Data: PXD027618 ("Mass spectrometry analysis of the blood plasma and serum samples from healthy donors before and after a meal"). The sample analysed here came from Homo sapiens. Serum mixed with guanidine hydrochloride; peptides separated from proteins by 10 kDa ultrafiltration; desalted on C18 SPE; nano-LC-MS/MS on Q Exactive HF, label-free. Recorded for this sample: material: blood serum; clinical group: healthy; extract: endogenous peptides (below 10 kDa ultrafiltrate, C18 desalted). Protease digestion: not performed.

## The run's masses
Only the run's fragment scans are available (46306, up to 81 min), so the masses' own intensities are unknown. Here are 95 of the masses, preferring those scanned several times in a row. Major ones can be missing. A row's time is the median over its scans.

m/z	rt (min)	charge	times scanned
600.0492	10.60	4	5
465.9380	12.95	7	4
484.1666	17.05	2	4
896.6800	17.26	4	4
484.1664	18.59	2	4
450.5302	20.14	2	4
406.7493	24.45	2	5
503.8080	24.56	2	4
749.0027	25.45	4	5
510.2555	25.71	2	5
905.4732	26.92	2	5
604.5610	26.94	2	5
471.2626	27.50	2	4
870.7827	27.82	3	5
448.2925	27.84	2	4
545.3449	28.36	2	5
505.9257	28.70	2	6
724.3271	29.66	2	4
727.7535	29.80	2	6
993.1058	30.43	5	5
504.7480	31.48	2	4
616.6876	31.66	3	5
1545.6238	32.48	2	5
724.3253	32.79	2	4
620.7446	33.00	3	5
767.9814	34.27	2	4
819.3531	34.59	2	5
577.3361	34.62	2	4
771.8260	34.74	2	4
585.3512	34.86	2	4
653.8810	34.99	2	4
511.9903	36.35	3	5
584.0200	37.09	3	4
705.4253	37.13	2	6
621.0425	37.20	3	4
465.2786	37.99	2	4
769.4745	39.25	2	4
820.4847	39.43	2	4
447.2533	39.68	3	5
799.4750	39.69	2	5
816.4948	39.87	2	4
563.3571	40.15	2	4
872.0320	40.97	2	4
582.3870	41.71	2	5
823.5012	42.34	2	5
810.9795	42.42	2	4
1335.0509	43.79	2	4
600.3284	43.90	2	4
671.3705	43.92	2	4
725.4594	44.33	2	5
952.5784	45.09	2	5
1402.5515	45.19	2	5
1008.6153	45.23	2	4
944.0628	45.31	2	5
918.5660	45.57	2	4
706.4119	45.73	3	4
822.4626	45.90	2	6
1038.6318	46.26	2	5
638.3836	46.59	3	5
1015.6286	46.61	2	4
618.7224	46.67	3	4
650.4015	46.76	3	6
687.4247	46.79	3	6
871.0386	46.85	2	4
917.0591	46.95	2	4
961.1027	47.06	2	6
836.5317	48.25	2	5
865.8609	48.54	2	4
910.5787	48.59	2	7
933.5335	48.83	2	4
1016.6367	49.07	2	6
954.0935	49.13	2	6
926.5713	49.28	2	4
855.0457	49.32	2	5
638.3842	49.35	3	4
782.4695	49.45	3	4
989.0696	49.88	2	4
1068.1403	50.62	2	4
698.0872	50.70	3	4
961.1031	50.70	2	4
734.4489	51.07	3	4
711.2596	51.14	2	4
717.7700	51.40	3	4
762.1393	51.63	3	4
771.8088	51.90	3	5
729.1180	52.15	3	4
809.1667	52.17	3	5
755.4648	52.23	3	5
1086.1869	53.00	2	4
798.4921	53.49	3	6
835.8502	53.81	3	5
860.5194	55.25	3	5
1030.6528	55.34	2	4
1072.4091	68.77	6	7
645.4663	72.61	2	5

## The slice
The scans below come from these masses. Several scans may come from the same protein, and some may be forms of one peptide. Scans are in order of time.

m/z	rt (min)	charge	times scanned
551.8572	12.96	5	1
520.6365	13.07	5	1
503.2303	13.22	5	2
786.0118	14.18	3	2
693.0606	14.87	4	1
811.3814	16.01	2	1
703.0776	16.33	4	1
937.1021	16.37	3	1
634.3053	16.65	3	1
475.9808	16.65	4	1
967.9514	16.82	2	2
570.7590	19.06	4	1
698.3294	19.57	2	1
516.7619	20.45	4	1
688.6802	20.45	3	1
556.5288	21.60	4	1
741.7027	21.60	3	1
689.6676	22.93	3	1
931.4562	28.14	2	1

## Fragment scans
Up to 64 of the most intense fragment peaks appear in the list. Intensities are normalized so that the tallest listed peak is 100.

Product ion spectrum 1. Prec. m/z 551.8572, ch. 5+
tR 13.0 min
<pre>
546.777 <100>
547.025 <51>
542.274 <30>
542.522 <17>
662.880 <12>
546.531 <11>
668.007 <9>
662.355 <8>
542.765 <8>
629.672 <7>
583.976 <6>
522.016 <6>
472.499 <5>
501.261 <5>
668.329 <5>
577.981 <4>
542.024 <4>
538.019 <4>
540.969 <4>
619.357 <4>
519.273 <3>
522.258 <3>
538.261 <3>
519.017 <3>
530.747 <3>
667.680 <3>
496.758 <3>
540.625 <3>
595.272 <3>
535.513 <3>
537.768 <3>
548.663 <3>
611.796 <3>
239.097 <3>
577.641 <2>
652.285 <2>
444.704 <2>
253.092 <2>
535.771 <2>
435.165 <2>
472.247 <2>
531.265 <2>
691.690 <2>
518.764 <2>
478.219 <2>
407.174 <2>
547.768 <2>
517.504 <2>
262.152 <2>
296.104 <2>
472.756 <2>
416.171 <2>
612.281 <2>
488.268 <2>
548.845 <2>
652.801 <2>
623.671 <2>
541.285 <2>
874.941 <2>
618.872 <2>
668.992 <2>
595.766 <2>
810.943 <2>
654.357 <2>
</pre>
Matched peaks:
- 262.152: y(2) +SR
- 478.219: y(4) +SE
- 496.758: y(8) 2+
- 611.796: y(10) 2+ +TE
- 531.265: b(4)
- 444.704: b(7) 2+ +QND
- 530.747: b(9) 2+ +TA
- 595.272: b(10) 2+ +E
- 652.285: b(11) 2+ +N
- 595.766: b(10) 2+ isotope
Putative peptide: SRRMQNDTAENETTEKEEKSESR - high
Protein: Caldesmon (CALD1, Q05682)

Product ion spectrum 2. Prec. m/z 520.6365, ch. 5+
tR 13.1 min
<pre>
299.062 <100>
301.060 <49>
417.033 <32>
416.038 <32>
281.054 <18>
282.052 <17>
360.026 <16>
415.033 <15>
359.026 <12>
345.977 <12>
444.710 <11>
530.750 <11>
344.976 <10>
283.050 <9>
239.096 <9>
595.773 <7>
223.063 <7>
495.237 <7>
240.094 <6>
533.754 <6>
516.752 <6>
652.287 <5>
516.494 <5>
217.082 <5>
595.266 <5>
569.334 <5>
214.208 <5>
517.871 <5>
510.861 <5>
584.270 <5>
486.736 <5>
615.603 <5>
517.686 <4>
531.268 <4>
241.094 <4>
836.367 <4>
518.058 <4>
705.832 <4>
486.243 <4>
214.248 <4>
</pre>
Against scan 1, the neutral mass is about 156.10 Da lighter. Recurring here: scan 1's b(4), b(7) 2+, b(9) 2+, b(10) 2+ and b(11) 2+. Shifted by that mass, divided by the ion's charge: that scan's y(10) 2+ to 533.754 (y(9) 2+ here).
Matched peaks:
- 836.367: y(7)
- 533.754: y(9) 2+ +TE
- 584.270: y(10) 2+ +T
- 705.832: y(12) 2+ +NE
- 531.268: b(4)
- 444.710: b(7) 2+ +QND
- 495.237: b(8) 2+ +T
- 530.750: b(9) 2+ +A
- 595.266: b(10) 2+ +E
- 652.287: b(11) 2+ +N
- 217.082: y(2)-H2O
- 486.243: b(8)-H2O 2+
- 486.736: b(8)-NH3 2+
- 595.773: b(10) 2+ isotope
Putative peptide: SRRMQNDTAENETTEKEEKSES - high
Protein: Caldesmon (CALD1, Q05682)

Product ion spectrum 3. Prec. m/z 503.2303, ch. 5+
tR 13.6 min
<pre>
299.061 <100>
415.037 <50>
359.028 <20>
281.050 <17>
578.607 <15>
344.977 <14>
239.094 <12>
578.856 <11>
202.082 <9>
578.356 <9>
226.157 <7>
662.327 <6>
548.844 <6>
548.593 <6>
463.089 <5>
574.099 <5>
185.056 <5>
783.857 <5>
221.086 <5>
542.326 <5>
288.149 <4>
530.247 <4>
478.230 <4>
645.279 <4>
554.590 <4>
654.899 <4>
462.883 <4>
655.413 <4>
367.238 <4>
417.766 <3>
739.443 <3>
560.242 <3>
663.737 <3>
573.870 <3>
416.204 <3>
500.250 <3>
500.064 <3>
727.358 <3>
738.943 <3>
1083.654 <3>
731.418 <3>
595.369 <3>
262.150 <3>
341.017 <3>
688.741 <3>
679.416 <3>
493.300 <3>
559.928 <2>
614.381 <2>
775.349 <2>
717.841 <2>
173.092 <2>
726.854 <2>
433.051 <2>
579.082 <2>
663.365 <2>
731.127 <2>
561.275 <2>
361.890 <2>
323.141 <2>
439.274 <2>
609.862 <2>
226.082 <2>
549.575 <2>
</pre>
Relative to scan 1, the neutral mass is about 243.13 Da lighter. Recurring here: that scan's y(2) and y(4). Moved by the same mass, divided by the ion's charge: scan 1's b(7) 2+ to 323.141 (b(5) 2+ here).
Matched peaks:
- 262.150: y(2) +SR
- 478.230: y(4) +SE
- 561.275: y(9) 2+
- 662.327: y(11) 2+ +TT
- 726.854: y(12) 2+ +E
- 783.857: y(13) 2+ +N
- 288.149: b(2) +RM
- 416.204: b(3) +Q
- 530.247: b(4) +N
- 645.279: b(5) +D
- 323.141: b(5) 2+
- 717.841: y(12)-H2O 2+
- 775.349: y(13)-NH3 2+
- 727.358: y(12) 2+ isotope
Putative peptide: RMQNDTAENETTEKEEKSESR - high
Protein: Caldesmon (CALD1, Q05682)

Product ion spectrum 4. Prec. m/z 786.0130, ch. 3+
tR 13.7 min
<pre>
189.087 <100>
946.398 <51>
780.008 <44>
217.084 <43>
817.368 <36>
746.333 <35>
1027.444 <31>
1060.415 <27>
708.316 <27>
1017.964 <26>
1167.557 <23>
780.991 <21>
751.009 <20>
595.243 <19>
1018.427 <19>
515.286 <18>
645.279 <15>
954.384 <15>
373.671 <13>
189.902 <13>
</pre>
Matched peaks:
- 708.316: y(6)
- 1167.557: y(10)
- 645.279: b(5)
- 746.333: b(6) +T
- 373.671: b(6) 2+
- 817.368: b(7) +A
- 946.398: b(8) +E
- 1060.415: b(9) +N
- 595.243: b(10) 2+ +E
- 1017.964: b(17) 2+
- 217.084: y(2)-H2O
- 780.008: prec-H2O 3+
- 515.286: int(KEEK)
Putative peptide: RMQNDTAENETTEKEEKSES - high
Protein: Caldesmon (CALD1, Q05682)

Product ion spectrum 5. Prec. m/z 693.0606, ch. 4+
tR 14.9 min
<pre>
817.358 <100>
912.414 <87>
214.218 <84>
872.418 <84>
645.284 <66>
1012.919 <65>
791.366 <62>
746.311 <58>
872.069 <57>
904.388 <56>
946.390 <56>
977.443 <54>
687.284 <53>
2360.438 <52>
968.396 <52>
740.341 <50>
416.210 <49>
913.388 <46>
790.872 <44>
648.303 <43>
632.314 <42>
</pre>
Against scan 3, the neutral mass is about 257.10 Da heavier. The peaks in common include scan 3's b(3) and b(5). Shifted by that mass, divided by the ion's charge: that scan's y(11) 2+ to 790.872 (y(13) 2+ here), y(13) 2+ to 912.414 (y(15) 2+ here).
Matched peaks:
- 648.303: y(5)
- 740.341: y(12) 2+
- 790.872: y(13) 2+ +T
- 912.414: y(15) 2+ +NE
- 416.210: b(3) +RMQ
- 645.284: b(5) +ND
- 746.311: b(6) +T
- 817.358: b(7) +A
- 946.390: b(8) +E
- 968.396: y(16)-NH3 2+
- 687.284: b(12)-H2O 2+
- 791.366: y(13) 2+ isotope
Putative peptide: RMQNDTAENETTEKEEKSESRQE - high
Protein: Caldesmon (CALD1, Q05682)

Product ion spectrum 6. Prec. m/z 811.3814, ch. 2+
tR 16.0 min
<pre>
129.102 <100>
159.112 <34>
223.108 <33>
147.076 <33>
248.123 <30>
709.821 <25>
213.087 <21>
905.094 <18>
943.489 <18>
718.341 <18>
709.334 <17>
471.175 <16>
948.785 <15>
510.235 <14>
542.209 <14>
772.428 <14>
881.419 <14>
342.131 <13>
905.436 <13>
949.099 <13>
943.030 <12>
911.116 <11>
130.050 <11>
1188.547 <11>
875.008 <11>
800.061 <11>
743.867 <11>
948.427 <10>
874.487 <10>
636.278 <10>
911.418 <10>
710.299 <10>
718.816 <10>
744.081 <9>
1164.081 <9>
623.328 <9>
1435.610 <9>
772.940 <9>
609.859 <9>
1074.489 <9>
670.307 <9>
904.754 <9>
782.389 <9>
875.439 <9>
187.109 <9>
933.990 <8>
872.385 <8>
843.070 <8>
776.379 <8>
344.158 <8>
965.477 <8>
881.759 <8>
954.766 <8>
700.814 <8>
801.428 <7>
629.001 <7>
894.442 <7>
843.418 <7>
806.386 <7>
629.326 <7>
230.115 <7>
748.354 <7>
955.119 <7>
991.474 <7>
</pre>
Matched peaks:
- 147.076: y(1) +Q
- 248.123: y(2) +T
- 894.442: y(8)
- 965.477: y(9) +A
- 1435.610: y(13)
- 718.341: y(13) 2+
- 187.109: b(2) +SV
- 130.050: y(1)-NH3
- 230.115: y(2)-H2O
- 344.158: y(3)-H2O
- 748.354: y(7)-H2O
- 948.427: y(9)-NH3
- 709.334: y(13)-H2O 2+
- 709.821: y(13)-NH3 2+
- 510.235: b(5)-H2O
- 710.299: b(7)-H2O
- 159.112: a(2)
- 342.131: int(PDE)
- 471.175: int(PDEE)
- 542.209: int(PDEEA)
- 670.307: int(PDEEAK)
Putative peptide: SVPDEEAKTTTTNTQ - high
Protein: Caldesmon (CALD1, Q05682)

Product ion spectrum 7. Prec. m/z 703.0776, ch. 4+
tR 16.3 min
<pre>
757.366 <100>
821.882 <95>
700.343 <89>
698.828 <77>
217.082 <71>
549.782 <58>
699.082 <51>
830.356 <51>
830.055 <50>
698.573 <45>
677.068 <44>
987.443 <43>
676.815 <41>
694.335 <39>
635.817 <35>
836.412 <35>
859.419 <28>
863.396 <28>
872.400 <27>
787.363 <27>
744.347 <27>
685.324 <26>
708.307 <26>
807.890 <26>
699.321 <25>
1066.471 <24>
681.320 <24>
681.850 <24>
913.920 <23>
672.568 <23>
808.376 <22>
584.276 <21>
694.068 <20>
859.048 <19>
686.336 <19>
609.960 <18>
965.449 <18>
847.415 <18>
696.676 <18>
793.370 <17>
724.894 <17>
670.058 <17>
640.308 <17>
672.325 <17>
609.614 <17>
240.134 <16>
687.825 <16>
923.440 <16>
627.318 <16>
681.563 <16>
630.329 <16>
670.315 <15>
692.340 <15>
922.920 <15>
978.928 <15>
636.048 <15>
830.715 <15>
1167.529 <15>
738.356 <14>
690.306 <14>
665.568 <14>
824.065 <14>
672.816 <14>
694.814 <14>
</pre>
Against scan 2, this peptide measures about 210.14 Da heavier. The peaks in common include that scan's y(10) 2+. Moved by the same mass, divided by the ion's charge: scan 2's b(7) 2+ to 549.782 (b(9) 2+ here), b(9) 2+ to 635.817 (b(11) 2+ here), b(10) 2+ to 700.343 (b(12) 2+ here), b(11) 2+ to 757.366 (b(13) 2+ here).
Matched peaks:
- 708.307: y(6)
- 836.412: y(7) +K
- 965.449: y(8) +E
- 1066.471: y(9) +T
- 1167.529: y(10) +T
- 584.276: y(10) 2+
- 913.920: y(16) 2+
- 609.614: y(16) 3+
- 690.306: y(18) 3+ +QN
- 549.782: b(9) 2+
- 635.817: b(11) 2+ +TA
- 700.343: b(12) 2+ +E
- 757.366: b(13) 2+ +N
- 821.882: b(14) 2+ +E
- 872.400: b(15) 2+ +T
- 922.920: b(16) 2+ +T
- 987.443: b(17) 2+ +E
- 744.347: b(19) 3+ +KE
- 787.363: b(20) 3+ +E
- 830.055: b(21) 3+ +K
- 859.048: b(22) 3+ +S
- 217.082: y(2)-H2O
- 627.318: b(11)-NH3 2+
- 863.396: b(15)-H2O 2+
- 978.928: b(17)-NH3 2+
- 698.573: prec-H2O 4+
- 698.828: prec-NH3 4+
- 699.082: prec-NH3 4+ isotope
Putative peptide: LPSRRMQNDTAENETTEKEEKSES - very high
Protein: Caldesmon (CALD1, Q05682)

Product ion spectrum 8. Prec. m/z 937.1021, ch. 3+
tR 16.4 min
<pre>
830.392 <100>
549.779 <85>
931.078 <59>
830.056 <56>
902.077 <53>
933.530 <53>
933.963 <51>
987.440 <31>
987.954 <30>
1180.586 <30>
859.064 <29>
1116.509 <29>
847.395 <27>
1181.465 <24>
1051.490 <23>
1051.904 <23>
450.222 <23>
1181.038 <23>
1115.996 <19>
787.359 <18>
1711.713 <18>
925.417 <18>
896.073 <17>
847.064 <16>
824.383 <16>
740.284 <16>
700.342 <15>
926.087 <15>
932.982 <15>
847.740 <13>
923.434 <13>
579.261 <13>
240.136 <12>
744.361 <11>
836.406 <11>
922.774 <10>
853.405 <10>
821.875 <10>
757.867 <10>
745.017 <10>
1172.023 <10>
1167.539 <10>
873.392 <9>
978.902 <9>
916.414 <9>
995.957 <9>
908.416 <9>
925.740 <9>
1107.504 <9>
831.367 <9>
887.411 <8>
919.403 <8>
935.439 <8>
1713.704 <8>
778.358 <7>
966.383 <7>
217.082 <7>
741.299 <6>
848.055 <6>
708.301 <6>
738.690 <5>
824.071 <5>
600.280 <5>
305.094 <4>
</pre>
Same neutral mass as scan 7, at another charge and at about the same time. Shared peaks include that scan's b(9) 2+, b(12) 2+, b(14) 2+, b(17) 2+, y(6), y(7) and y(10).
Matched peaks:
- 450.222: y(4)
- 579.261: y(5) +E
- 708.301: y(6) +E
- 836.406: y(7) +K
- 1167.539: y(10) +TTE
- 1711.713: y(15)
- 549.779: b(9) 2+
- 600.280: b(10) 2+ +T
- 700.342: b(12) 2+ +AE
- 821.875: b(14) 2+ +NE
- 987.440: b(17) 2+ +TTE
- 1051.490: b(18) 2+ +K
- 1115.996: b(19) 2+ +E
- 1180.586: b(20) 2+ +E
- 217.082: y(2)-H2O
- 847.395: y(15)-H2O 2+
- 978.902: b(17)-NH3 2+
- 1107.504: b(19)-NH3 2+
- 1172.023: b(20)-NH3 2+
- 931.078: prec-H2O 3+
- 987.954: b(17) 2+ isotope
- 1116.509: b(19) 2+ isotope
Putative peptide: LPSRRMQNDTAENETTEKEEKSES - high
Protein: Caldesmon (CALD1, Q05682)

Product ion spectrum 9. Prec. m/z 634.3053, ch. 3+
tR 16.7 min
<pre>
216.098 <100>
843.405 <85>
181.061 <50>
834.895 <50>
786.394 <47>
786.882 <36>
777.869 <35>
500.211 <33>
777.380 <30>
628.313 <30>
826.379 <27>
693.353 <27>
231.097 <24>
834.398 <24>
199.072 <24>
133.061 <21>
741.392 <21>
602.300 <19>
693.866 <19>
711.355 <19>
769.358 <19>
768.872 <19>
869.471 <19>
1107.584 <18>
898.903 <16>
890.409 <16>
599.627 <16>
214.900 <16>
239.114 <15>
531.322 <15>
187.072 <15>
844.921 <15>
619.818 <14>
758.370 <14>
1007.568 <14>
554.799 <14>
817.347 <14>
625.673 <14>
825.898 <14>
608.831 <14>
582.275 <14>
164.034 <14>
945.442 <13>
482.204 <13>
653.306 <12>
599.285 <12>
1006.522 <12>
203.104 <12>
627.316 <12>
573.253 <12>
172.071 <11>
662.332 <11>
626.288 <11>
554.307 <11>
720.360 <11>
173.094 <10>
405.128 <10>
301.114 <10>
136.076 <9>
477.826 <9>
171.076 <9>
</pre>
Matched peaks:
- 133.061: y(1) +N
- 500.211: y(4) +HTE
- 628.313: y(5) +K
- 741.392: y(6) +L
- 869.471: y(7) +K
- 1006.522: y(8) +H
- 1107.584: y(9) +T
- 554.307: y(9) 2+
- 619.818: y(10) 2+ +M
- 693.353: y(11) 2+ +F
- 786.394: y(13) 2+ +GE
- 843.405: y(14) 2+ +N
- 216.098: b(2) +SQ
- 482.204: y(4)-H2O
- 777.380: y(13)-H2O 2+
- 777.869: y(13)-NH3 2+
- 834.398: y(14)-H2O 2+
- 834.895: y(14)-NH3 2+
- 898.903: y(15)-NH3 2+
- 199.072: b(2)-NH3
- 172.071: int(NG)
- 187.072: int(GE)
- 203.104: int(TE-CO)
- 231.097: int(TE)
- 239.114: int(TH)
- 301.114: int(NGE)
- 693.866: y(11) 2+ isotope
Putative peptide: SQNGEFMTHKLKHTEN - very high
Protein: Caldesmon (CALD1, Q05682)

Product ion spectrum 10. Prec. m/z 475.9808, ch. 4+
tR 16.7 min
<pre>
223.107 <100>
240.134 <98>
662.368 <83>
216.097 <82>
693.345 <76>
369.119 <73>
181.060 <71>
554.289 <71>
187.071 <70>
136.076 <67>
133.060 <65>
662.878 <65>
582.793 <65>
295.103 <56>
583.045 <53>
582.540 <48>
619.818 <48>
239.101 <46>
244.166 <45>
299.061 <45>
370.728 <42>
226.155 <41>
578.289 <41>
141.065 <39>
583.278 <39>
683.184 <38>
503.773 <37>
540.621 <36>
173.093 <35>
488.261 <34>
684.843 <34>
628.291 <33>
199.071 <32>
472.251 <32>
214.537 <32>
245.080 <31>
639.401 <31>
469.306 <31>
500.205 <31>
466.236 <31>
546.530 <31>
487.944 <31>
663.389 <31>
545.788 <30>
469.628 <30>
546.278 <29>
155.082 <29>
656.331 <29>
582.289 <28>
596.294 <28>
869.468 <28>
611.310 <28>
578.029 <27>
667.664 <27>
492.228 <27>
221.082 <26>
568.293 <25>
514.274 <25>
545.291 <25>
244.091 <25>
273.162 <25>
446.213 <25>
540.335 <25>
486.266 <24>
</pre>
Same neutral mass as scan 9, at another charge and at about the same time. Shared peaks include that scan's b(2), y(1), y(4), y(7), y(10) 2+ and y(11) 2+.
Matched peaks:
- 133.060: y(1) +N
- 500.205: y(4) +HTE
- 628.291: y(5) +K
- 869.468: y(7) +KL
- 503.773: y(8) 2+ +H
- 554.289: y(9) 2+ +T
- 619.818: y(10) 2+ +M
- 693.345: y(11) 2+ +F
- 216.097: b(2) +SQ
- 244.091: y(2)-H2O
- 245.080: y(2)-NH3
- 545.291: y(9)-H2O 2+
- 545.788: y(9)-NH3 2+
- 611.310: y(10)-NH3 2+
- 684.843: y(11)-NH3 2+
- 199.071: b(2)-NH3
Putative peptide: SQNGEFMTHKLKHTEN - very high
Protein: Caldesmon (CALD1, Q05682)

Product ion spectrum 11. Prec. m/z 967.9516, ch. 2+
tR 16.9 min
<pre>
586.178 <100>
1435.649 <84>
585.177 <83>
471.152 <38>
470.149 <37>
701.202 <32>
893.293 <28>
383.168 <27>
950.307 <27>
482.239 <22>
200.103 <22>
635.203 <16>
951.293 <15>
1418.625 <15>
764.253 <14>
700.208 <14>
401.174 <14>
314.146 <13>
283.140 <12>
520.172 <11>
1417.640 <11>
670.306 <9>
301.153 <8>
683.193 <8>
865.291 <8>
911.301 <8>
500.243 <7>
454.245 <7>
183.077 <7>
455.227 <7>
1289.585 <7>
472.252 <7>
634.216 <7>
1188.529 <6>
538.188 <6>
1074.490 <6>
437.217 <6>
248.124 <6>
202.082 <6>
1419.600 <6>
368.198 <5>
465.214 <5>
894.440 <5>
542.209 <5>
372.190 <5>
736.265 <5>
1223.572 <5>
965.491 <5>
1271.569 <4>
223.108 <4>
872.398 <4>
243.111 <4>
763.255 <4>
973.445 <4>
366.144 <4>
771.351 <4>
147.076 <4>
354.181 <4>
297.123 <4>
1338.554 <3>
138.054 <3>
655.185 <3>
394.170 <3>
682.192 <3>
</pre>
Relative to scan 6, the neutral mass is about 313.14 Da heavier. Recurring here: that scan's y(1), y(2), y(8) and y(9). Moved by the same mass: that scan's b(2) to 500.243 (b(5) here).
Matched peaks:
- 147.076: y(1) +Q
- 248.124: y(2) +T
- 894.440: y(8)
- 965.491: y(9) +A
- 1223.572: y(11) +EE
- 1435.649: y(13) +PD
- 200.103: b(2) +AQ
- 314.146: b(3) +N
- 401.174: b(4) +S
- 500.243: b(5) +V
- 1417.640: y(13)-H2O
- 1418.625: y(13)-NH3
- 183.077: b(2)-NH3
- 297.123: b(3)-NH3
- 383.168: b(4)-H2O
- 482.239: b(5)-H2O
- 472.252: a(5)
- 283.140: int(NSV-H2O)
- 301.153: int(NSV)
- 542.209: int(PDEEA)
- 670.306: int(PDEEAK)
Putative peptide: AQNSVPDEEAKTTTTNTQ - very high
Protein: Caldesmon (CALD1, Q05682)

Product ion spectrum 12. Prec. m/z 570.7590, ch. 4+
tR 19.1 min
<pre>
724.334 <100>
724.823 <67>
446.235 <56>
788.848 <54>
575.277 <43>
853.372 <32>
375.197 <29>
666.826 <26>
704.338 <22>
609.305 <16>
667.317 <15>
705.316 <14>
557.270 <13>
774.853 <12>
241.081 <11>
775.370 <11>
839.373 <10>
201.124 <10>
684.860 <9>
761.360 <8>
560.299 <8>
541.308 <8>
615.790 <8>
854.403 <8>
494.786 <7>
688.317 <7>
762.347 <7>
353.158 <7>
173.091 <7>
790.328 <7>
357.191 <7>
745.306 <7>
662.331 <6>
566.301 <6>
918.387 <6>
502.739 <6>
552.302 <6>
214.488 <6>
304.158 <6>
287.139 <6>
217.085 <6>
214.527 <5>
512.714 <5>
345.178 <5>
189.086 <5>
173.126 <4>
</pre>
Matched peaks:
- 304.158: y(2) +RE
- 375.197: y(3) +A
- 446.235: y(4) +A
- 575.277: y(5) +E
- 704.338: y(6) +E
- 357.191: b(3) +AER
- 541.308: b(5) +IA
- 609.305: b(10) 2+
- 666.826: b(11) 2+ +D
- 724.334: b(12) 2+ +D
- 788.848: b(13) 2+ +E
- 853.372: b(14) 2+ +E
- 287.139: y(2)-NH3
- 557.270: y(5)-H2O
- 173.091: a(2)
- 667.317: b(11) 2+ isotope
- 724.823: b(12) 2+ isotope
Putative peptide: AERIAYQRNDDDEEEAARE - very high
Protein: Caldesmon (CALD1, Q05682)

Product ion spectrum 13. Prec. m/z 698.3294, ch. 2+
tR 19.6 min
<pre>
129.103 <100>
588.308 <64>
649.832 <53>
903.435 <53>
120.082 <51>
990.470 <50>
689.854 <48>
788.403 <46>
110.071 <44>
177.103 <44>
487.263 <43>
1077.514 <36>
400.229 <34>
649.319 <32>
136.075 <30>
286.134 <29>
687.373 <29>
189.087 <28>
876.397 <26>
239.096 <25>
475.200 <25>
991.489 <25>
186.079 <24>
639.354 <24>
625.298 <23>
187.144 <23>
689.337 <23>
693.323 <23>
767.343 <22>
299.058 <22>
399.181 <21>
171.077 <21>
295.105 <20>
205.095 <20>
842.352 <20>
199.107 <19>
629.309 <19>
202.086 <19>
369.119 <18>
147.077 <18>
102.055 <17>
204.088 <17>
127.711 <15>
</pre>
Matched peaks:
- 400.229: y(3) +PQR
- 487.263: y(4) +S
- 588.308: y(5) +T
- 687.373: y(6) +V
- 788.403: y(7) +T
- 903.435: y(8) +D
- 990.470: y(9) +S
- 1077.514: y(10) +S
- 205.095: b(2) +GF
- 475.200: b(5)-H2O
- 177.103: a(2)
- 689.337: prec-H2O 2+
- 286.134: int(TSP)
- 120.082: F immonium
- 991.489: y(9) isotope
Putative peptide: GFNSSDTVTSPQR - very high
Protein: Proto-oncogene tyrosine-protein kinase Src (SRC, P12931)

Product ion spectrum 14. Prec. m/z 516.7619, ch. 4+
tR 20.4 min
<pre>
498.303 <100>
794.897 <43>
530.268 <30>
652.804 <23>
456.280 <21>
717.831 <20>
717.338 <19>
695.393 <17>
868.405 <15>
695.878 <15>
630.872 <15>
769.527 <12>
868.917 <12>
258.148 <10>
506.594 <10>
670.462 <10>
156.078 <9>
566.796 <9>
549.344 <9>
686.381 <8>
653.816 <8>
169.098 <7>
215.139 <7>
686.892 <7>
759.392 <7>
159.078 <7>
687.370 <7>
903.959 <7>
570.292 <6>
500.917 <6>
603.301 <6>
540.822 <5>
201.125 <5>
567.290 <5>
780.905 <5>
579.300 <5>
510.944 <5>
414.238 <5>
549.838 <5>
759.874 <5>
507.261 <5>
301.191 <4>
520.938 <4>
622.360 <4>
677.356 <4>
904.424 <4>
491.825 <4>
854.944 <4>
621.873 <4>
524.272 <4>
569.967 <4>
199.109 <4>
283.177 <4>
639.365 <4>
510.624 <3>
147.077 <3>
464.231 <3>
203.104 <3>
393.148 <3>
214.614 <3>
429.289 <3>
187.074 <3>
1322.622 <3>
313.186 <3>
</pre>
Matched peaks:
- 258.148: y(3) +PAA
- 199.109: b(2) +TP
- 414.238: b(4) +SK
- 603.301: b(12) 2+
- 759.392: b(16) 2+
- 506.594: b(16) 3+
- 794.897: b(17) 2+ +A
- 530.268: b(17) 3+
- 868.405: b(18) 2+ +F
- 579.300: b(18) 3+
- 903.959: b(19) 2+ +A
- 687.370: y(8)-H2O
- 653.816: y(14)-H2O 2+
- 313.186: int(PSK)
- 868.917: b(18) 2+ isotope
Putative peptide: TPSKPASADGHRGPSAAFAPAA - high
Protein: Proto-oncogene tyrosine-protein kinase Src (SRC, P12931)

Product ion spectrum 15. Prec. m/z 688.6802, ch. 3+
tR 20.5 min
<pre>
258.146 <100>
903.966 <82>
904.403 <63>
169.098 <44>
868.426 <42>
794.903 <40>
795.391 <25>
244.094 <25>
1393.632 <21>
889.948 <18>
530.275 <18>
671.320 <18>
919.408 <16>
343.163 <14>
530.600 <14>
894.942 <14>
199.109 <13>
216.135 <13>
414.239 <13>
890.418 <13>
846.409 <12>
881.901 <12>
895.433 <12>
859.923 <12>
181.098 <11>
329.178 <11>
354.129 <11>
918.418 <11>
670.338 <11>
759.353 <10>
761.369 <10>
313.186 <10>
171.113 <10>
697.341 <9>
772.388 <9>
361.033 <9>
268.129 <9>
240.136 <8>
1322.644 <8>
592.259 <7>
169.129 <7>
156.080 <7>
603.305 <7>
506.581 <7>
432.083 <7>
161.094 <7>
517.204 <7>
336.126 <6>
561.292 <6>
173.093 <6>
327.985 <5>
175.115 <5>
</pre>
Same neutral mass as scan 14, in a different charge state and at about the same time. Shared peaks include that scan's b(2), b(4), b(12) 2+, b(17) 2+, b(19) 2+ and y(3).
Matched peaks:
- 161.094: y(2) +AA
- 258.146: y(3) +P
- 329.178: y(4) +A
- 889.948: y(19) 2+
- 199.109: b(2) +TP
- 414.239: b(4) +SK
- 603.305: b(12) 2+
- 759.353: b(16) 2+
- 794.903: b(17) 2+ +A
- 868.426: b(18) 2+ +F
- 903.966: b(19) 2+ +A
- 240.136: y(3)-H2O
- 181.098: b(2)-H2O
- 268.129: b(3)-H2O
- 895.433: b(10)-NH3
- 671.320: b(14)-H2O 2+
- 859.923: b(18)-NH3 2+
- 894.942: b(19)-H2O 2+
- 171.113: a(2)
- 169.098: int(PA)
- 216.135: int(SK)
- 244.094: int(ADG)
- 313.186: int(PSK)
Putative peptide: TPSKPASADGHRGPSAAFAPAA - high
Protein: Proto-oncogene tyrosine-protein kinase Src (SRC, P12931)

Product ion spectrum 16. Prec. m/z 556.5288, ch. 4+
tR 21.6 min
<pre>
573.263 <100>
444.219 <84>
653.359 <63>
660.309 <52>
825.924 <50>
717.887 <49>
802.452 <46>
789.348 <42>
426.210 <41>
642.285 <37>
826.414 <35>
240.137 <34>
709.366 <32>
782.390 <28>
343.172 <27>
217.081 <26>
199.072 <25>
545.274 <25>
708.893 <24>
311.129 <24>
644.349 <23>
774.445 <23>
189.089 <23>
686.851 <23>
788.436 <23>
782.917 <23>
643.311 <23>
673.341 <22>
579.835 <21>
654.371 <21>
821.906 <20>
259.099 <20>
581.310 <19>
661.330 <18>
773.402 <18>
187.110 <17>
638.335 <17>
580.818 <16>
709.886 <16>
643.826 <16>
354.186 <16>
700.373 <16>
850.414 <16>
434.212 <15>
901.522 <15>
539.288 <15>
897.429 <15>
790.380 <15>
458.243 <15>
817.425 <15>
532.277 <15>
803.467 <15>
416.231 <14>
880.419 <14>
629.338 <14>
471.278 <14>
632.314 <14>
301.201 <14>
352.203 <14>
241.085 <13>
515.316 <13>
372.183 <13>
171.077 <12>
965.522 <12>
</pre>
Matched peaks:
- 532.277: y(4)
- 788.436: y(6) +KQ
- 901.522: y(7) +L
- 515.316: y(8) 2+ +K
- 579.835: y(9) 2+ +E
- 653.359: y(10) 2+ +F
- 717.887: y(11) 2+ +E
- 825.924: y(13) 2+ +SE
- 343.172: b(3) +RGE
- 444.219: b(4) +T
- 573.263: b(5) +E
- 660.309: b(6) +S
- 789.348: b(7) +E
- 782.390: b(13) 2+
- 259.099: y(2)-NH3
- 643.311: y(5)-NH3
- 644.349: y(10)-H2O 2+
- 708.893: y(11)-H2O 2+
- 709.366: y(11)-NH3 2+
- 817.425: y(13)-NH3 2+
- 426.210: b(4)-H2O
- 642.285: b(6)-H2O
- 773.402: b(13)-H2O 2+
- 965.522: b(16)-H2O 2+
- 416.231: a(4)
- 545.274: a(5)
- 632.314: a(6)
- 189.089: int(ES-CO)
- 199.072: int(ES-H2O)
- 217.081: int(ES)
- 826.414: y(13) 2+ isotope
Putative peptide: RGETESEEFEKLKQKQQE - very high
Protein: Caldesmon (CALD1, Q05682)

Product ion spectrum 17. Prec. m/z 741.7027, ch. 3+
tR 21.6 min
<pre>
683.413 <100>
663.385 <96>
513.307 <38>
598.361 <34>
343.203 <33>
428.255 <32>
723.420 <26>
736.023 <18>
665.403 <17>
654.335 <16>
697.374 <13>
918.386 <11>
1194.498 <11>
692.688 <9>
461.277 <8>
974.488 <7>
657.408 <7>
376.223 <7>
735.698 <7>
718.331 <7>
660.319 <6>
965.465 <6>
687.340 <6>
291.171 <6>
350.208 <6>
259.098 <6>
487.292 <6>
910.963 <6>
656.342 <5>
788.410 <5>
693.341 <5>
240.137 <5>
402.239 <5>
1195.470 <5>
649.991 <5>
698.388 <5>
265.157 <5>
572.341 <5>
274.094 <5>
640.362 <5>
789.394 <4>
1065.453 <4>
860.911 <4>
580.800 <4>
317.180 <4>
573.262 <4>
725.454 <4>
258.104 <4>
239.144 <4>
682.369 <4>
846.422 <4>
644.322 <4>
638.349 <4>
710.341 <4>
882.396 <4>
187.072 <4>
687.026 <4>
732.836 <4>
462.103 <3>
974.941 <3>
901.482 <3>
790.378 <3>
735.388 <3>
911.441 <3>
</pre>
Matched peaks:
- 788.410: y(6)
- 901.482: y(7) +L
- 573.262: b(5)
- 660.319: b(6) +S
- 918.386: b(8) +EE
- 1065.453: b(9) +F
- 1194.498: b(10) +E
- 718.331: b(12) 2+ +KL
- 846.422: b(14) 2+ +KQ
- 974.488: b(16) 2+ +KQ
- 258.104: y(2)-H2O
- 259.098: y(2)-NH3
- 965.465: b(16)-H2O 2+
- 735.698: prec-H2O 3+
- 736.023: prec-NH3 3+
Putative peptide: RGETESEEFEKLKQKQQE - high
Protein: Caldesmon (CALD1, Q05682)

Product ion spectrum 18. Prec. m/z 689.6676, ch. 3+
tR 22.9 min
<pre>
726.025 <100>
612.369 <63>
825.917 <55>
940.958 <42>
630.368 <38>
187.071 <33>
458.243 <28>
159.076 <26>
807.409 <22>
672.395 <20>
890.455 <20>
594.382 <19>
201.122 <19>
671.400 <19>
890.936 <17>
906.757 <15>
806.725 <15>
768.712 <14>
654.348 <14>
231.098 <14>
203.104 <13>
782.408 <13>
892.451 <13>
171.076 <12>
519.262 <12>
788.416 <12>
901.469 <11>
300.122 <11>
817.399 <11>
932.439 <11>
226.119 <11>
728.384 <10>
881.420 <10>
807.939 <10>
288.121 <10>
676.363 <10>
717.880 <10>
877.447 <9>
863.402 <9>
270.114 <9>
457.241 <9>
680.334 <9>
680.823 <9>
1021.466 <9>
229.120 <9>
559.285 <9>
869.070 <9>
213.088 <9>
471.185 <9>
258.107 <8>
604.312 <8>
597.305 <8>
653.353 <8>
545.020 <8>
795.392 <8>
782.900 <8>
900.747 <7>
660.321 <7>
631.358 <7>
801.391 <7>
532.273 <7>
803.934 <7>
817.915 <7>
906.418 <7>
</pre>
Relative to scan 16, this peptide measures about 156.11 Da lighter. Recurring here: scan 16's y(4), y(10) 2+, y(11) 2+ and y(13) 2+. Shifted by that mass: scan 16's b(3) to 187.071 (b(2) here), b(4) to 288.121 (b(3) here).
Matched peaks:
- 532.273: y(4)
- 660.321: y(5) +Q
- 788.416: y(6) +K
- 653.353: y(10) 2+
- 717.880: y(11) 2+ +E
- 782.408: y(12) 2+ +E
- 825.917: y(13) 2+ +S
- 890.455: y(14) 2+ +E
- 940.958: y(15) 2+ +T
- 187.071: b(2) +GE
- 288.121: b(3) +T
- 258.107: y(2)-H2O
- 817.399: y(13)-NH3 2+
- 881.420: y(14)-H2O 2+
- 932.439: y(15)-NH3 2+
- 270.114: b(3)-H2O
- 159.076: a(2)
- 782.900: y(12) 2+ isotope
Putative peptide: GETESEEFEKLKQKQQE - very high
Protein: Caldesmon (CALD1, Q05682)

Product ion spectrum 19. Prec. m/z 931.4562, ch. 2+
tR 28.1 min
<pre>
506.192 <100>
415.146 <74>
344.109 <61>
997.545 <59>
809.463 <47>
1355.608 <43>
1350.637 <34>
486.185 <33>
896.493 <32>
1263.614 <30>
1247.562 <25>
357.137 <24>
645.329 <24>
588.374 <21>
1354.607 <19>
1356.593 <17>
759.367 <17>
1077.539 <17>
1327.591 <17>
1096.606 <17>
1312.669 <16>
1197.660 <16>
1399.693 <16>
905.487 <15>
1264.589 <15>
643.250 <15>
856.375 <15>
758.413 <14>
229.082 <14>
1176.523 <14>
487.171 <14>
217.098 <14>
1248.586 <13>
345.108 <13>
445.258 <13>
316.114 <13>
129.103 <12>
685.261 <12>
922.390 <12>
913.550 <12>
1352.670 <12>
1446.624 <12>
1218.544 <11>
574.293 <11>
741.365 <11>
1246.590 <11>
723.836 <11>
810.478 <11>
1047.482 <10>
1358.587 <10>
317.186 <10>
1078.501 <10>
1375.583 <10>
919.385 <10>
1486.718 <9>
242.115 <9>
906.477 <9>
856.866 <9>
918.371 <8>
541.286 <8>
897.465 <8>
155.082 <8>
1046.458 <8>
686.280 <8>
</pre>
Matched peaks:
- 809.463: y(8)
- 896.493: y(9) +S
- 997.545: y(10) +T
- 1096.606: y(11) +V
- 1197.660: y(12) +T
- 1312.669: y(13) +D
- 1399.693: y(14) +S
- 1486.718: y(15) +S
- 810.478: y(8) isotope
Putative peptide: GGFNSSDTVTSPQRAGPLA - high
Protein: Proto-oncogene tyrosine-protein kinase Src (SRC, P12931)

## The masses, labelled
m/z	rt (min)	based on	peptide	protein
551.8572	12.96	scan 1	SRRMQNDTAENETTEKEEKSESR	CALD1
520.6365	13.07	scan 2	SRRMQNDTAENETTEKEEKSES	CALD1
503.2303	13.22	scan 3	RMQNDTAENETTEKEEKSESR	CALD1
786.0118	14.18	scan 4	RMQNDTAENETTEKEEKSES	CALD1
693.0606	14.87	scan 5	RMQNDTAENETTEKEEKSESRQE	CALD1
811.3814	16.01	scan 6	SVPDEEAKTTTTNTQ	CALD1
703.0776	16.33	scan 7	LPSRRMQNDTAENETTEKEEKSES	CALD1
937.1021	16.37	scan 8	LPSRRMQNDTAENETTEKEEKSES	CALD1
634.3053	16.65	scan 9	SQNGEFMTHKLKHTEN	CALD1
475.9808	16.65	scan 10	SQNGEFMTHKLKHTEN	CALD1
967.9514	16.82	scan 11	AQNSVPDEEAKTTTTNTQ	CALD1
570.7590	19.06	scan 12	AERIAYQRNDDDEEEAARE	CALD1
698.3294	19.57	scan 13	GFNSSDTVTSPQR	SRC
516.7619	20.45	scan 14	TPSKPASADGHRGPSAAFAPAA	SRC
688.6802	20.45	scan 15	TPSKPASADGHRGPSAAFAPAA	SRC
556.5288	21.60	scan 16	RGETESEEFEKLKQKQQE	CALD1
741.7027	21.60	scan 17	RGETESEEFEKLKQKQQE	CALD1
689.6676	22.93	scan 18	GETESEEFEKLKQKQQE	CALD1
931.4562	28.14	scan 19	GGFNSSDTVTSPQRAGPLA	SRC

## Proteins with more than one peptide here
- Scans 1, 2, 3, 4, 5, 6, 7, 8, 9, 10, 11, 12, 16, 17 and 18: 12 peptides of Caldesmon (CALD1, Q05682). These scans cover residues 22-40, 70-87, 132-158, 493-508 and 543-560 of its 793 residues.
- Scans 13, 14, 15 and 19: 3 peptides of Proto-oncogene tyrosine-protein kinase Src (SRC, P12931). These scans cover residues 37-58 and 65-83 of its 536 residues.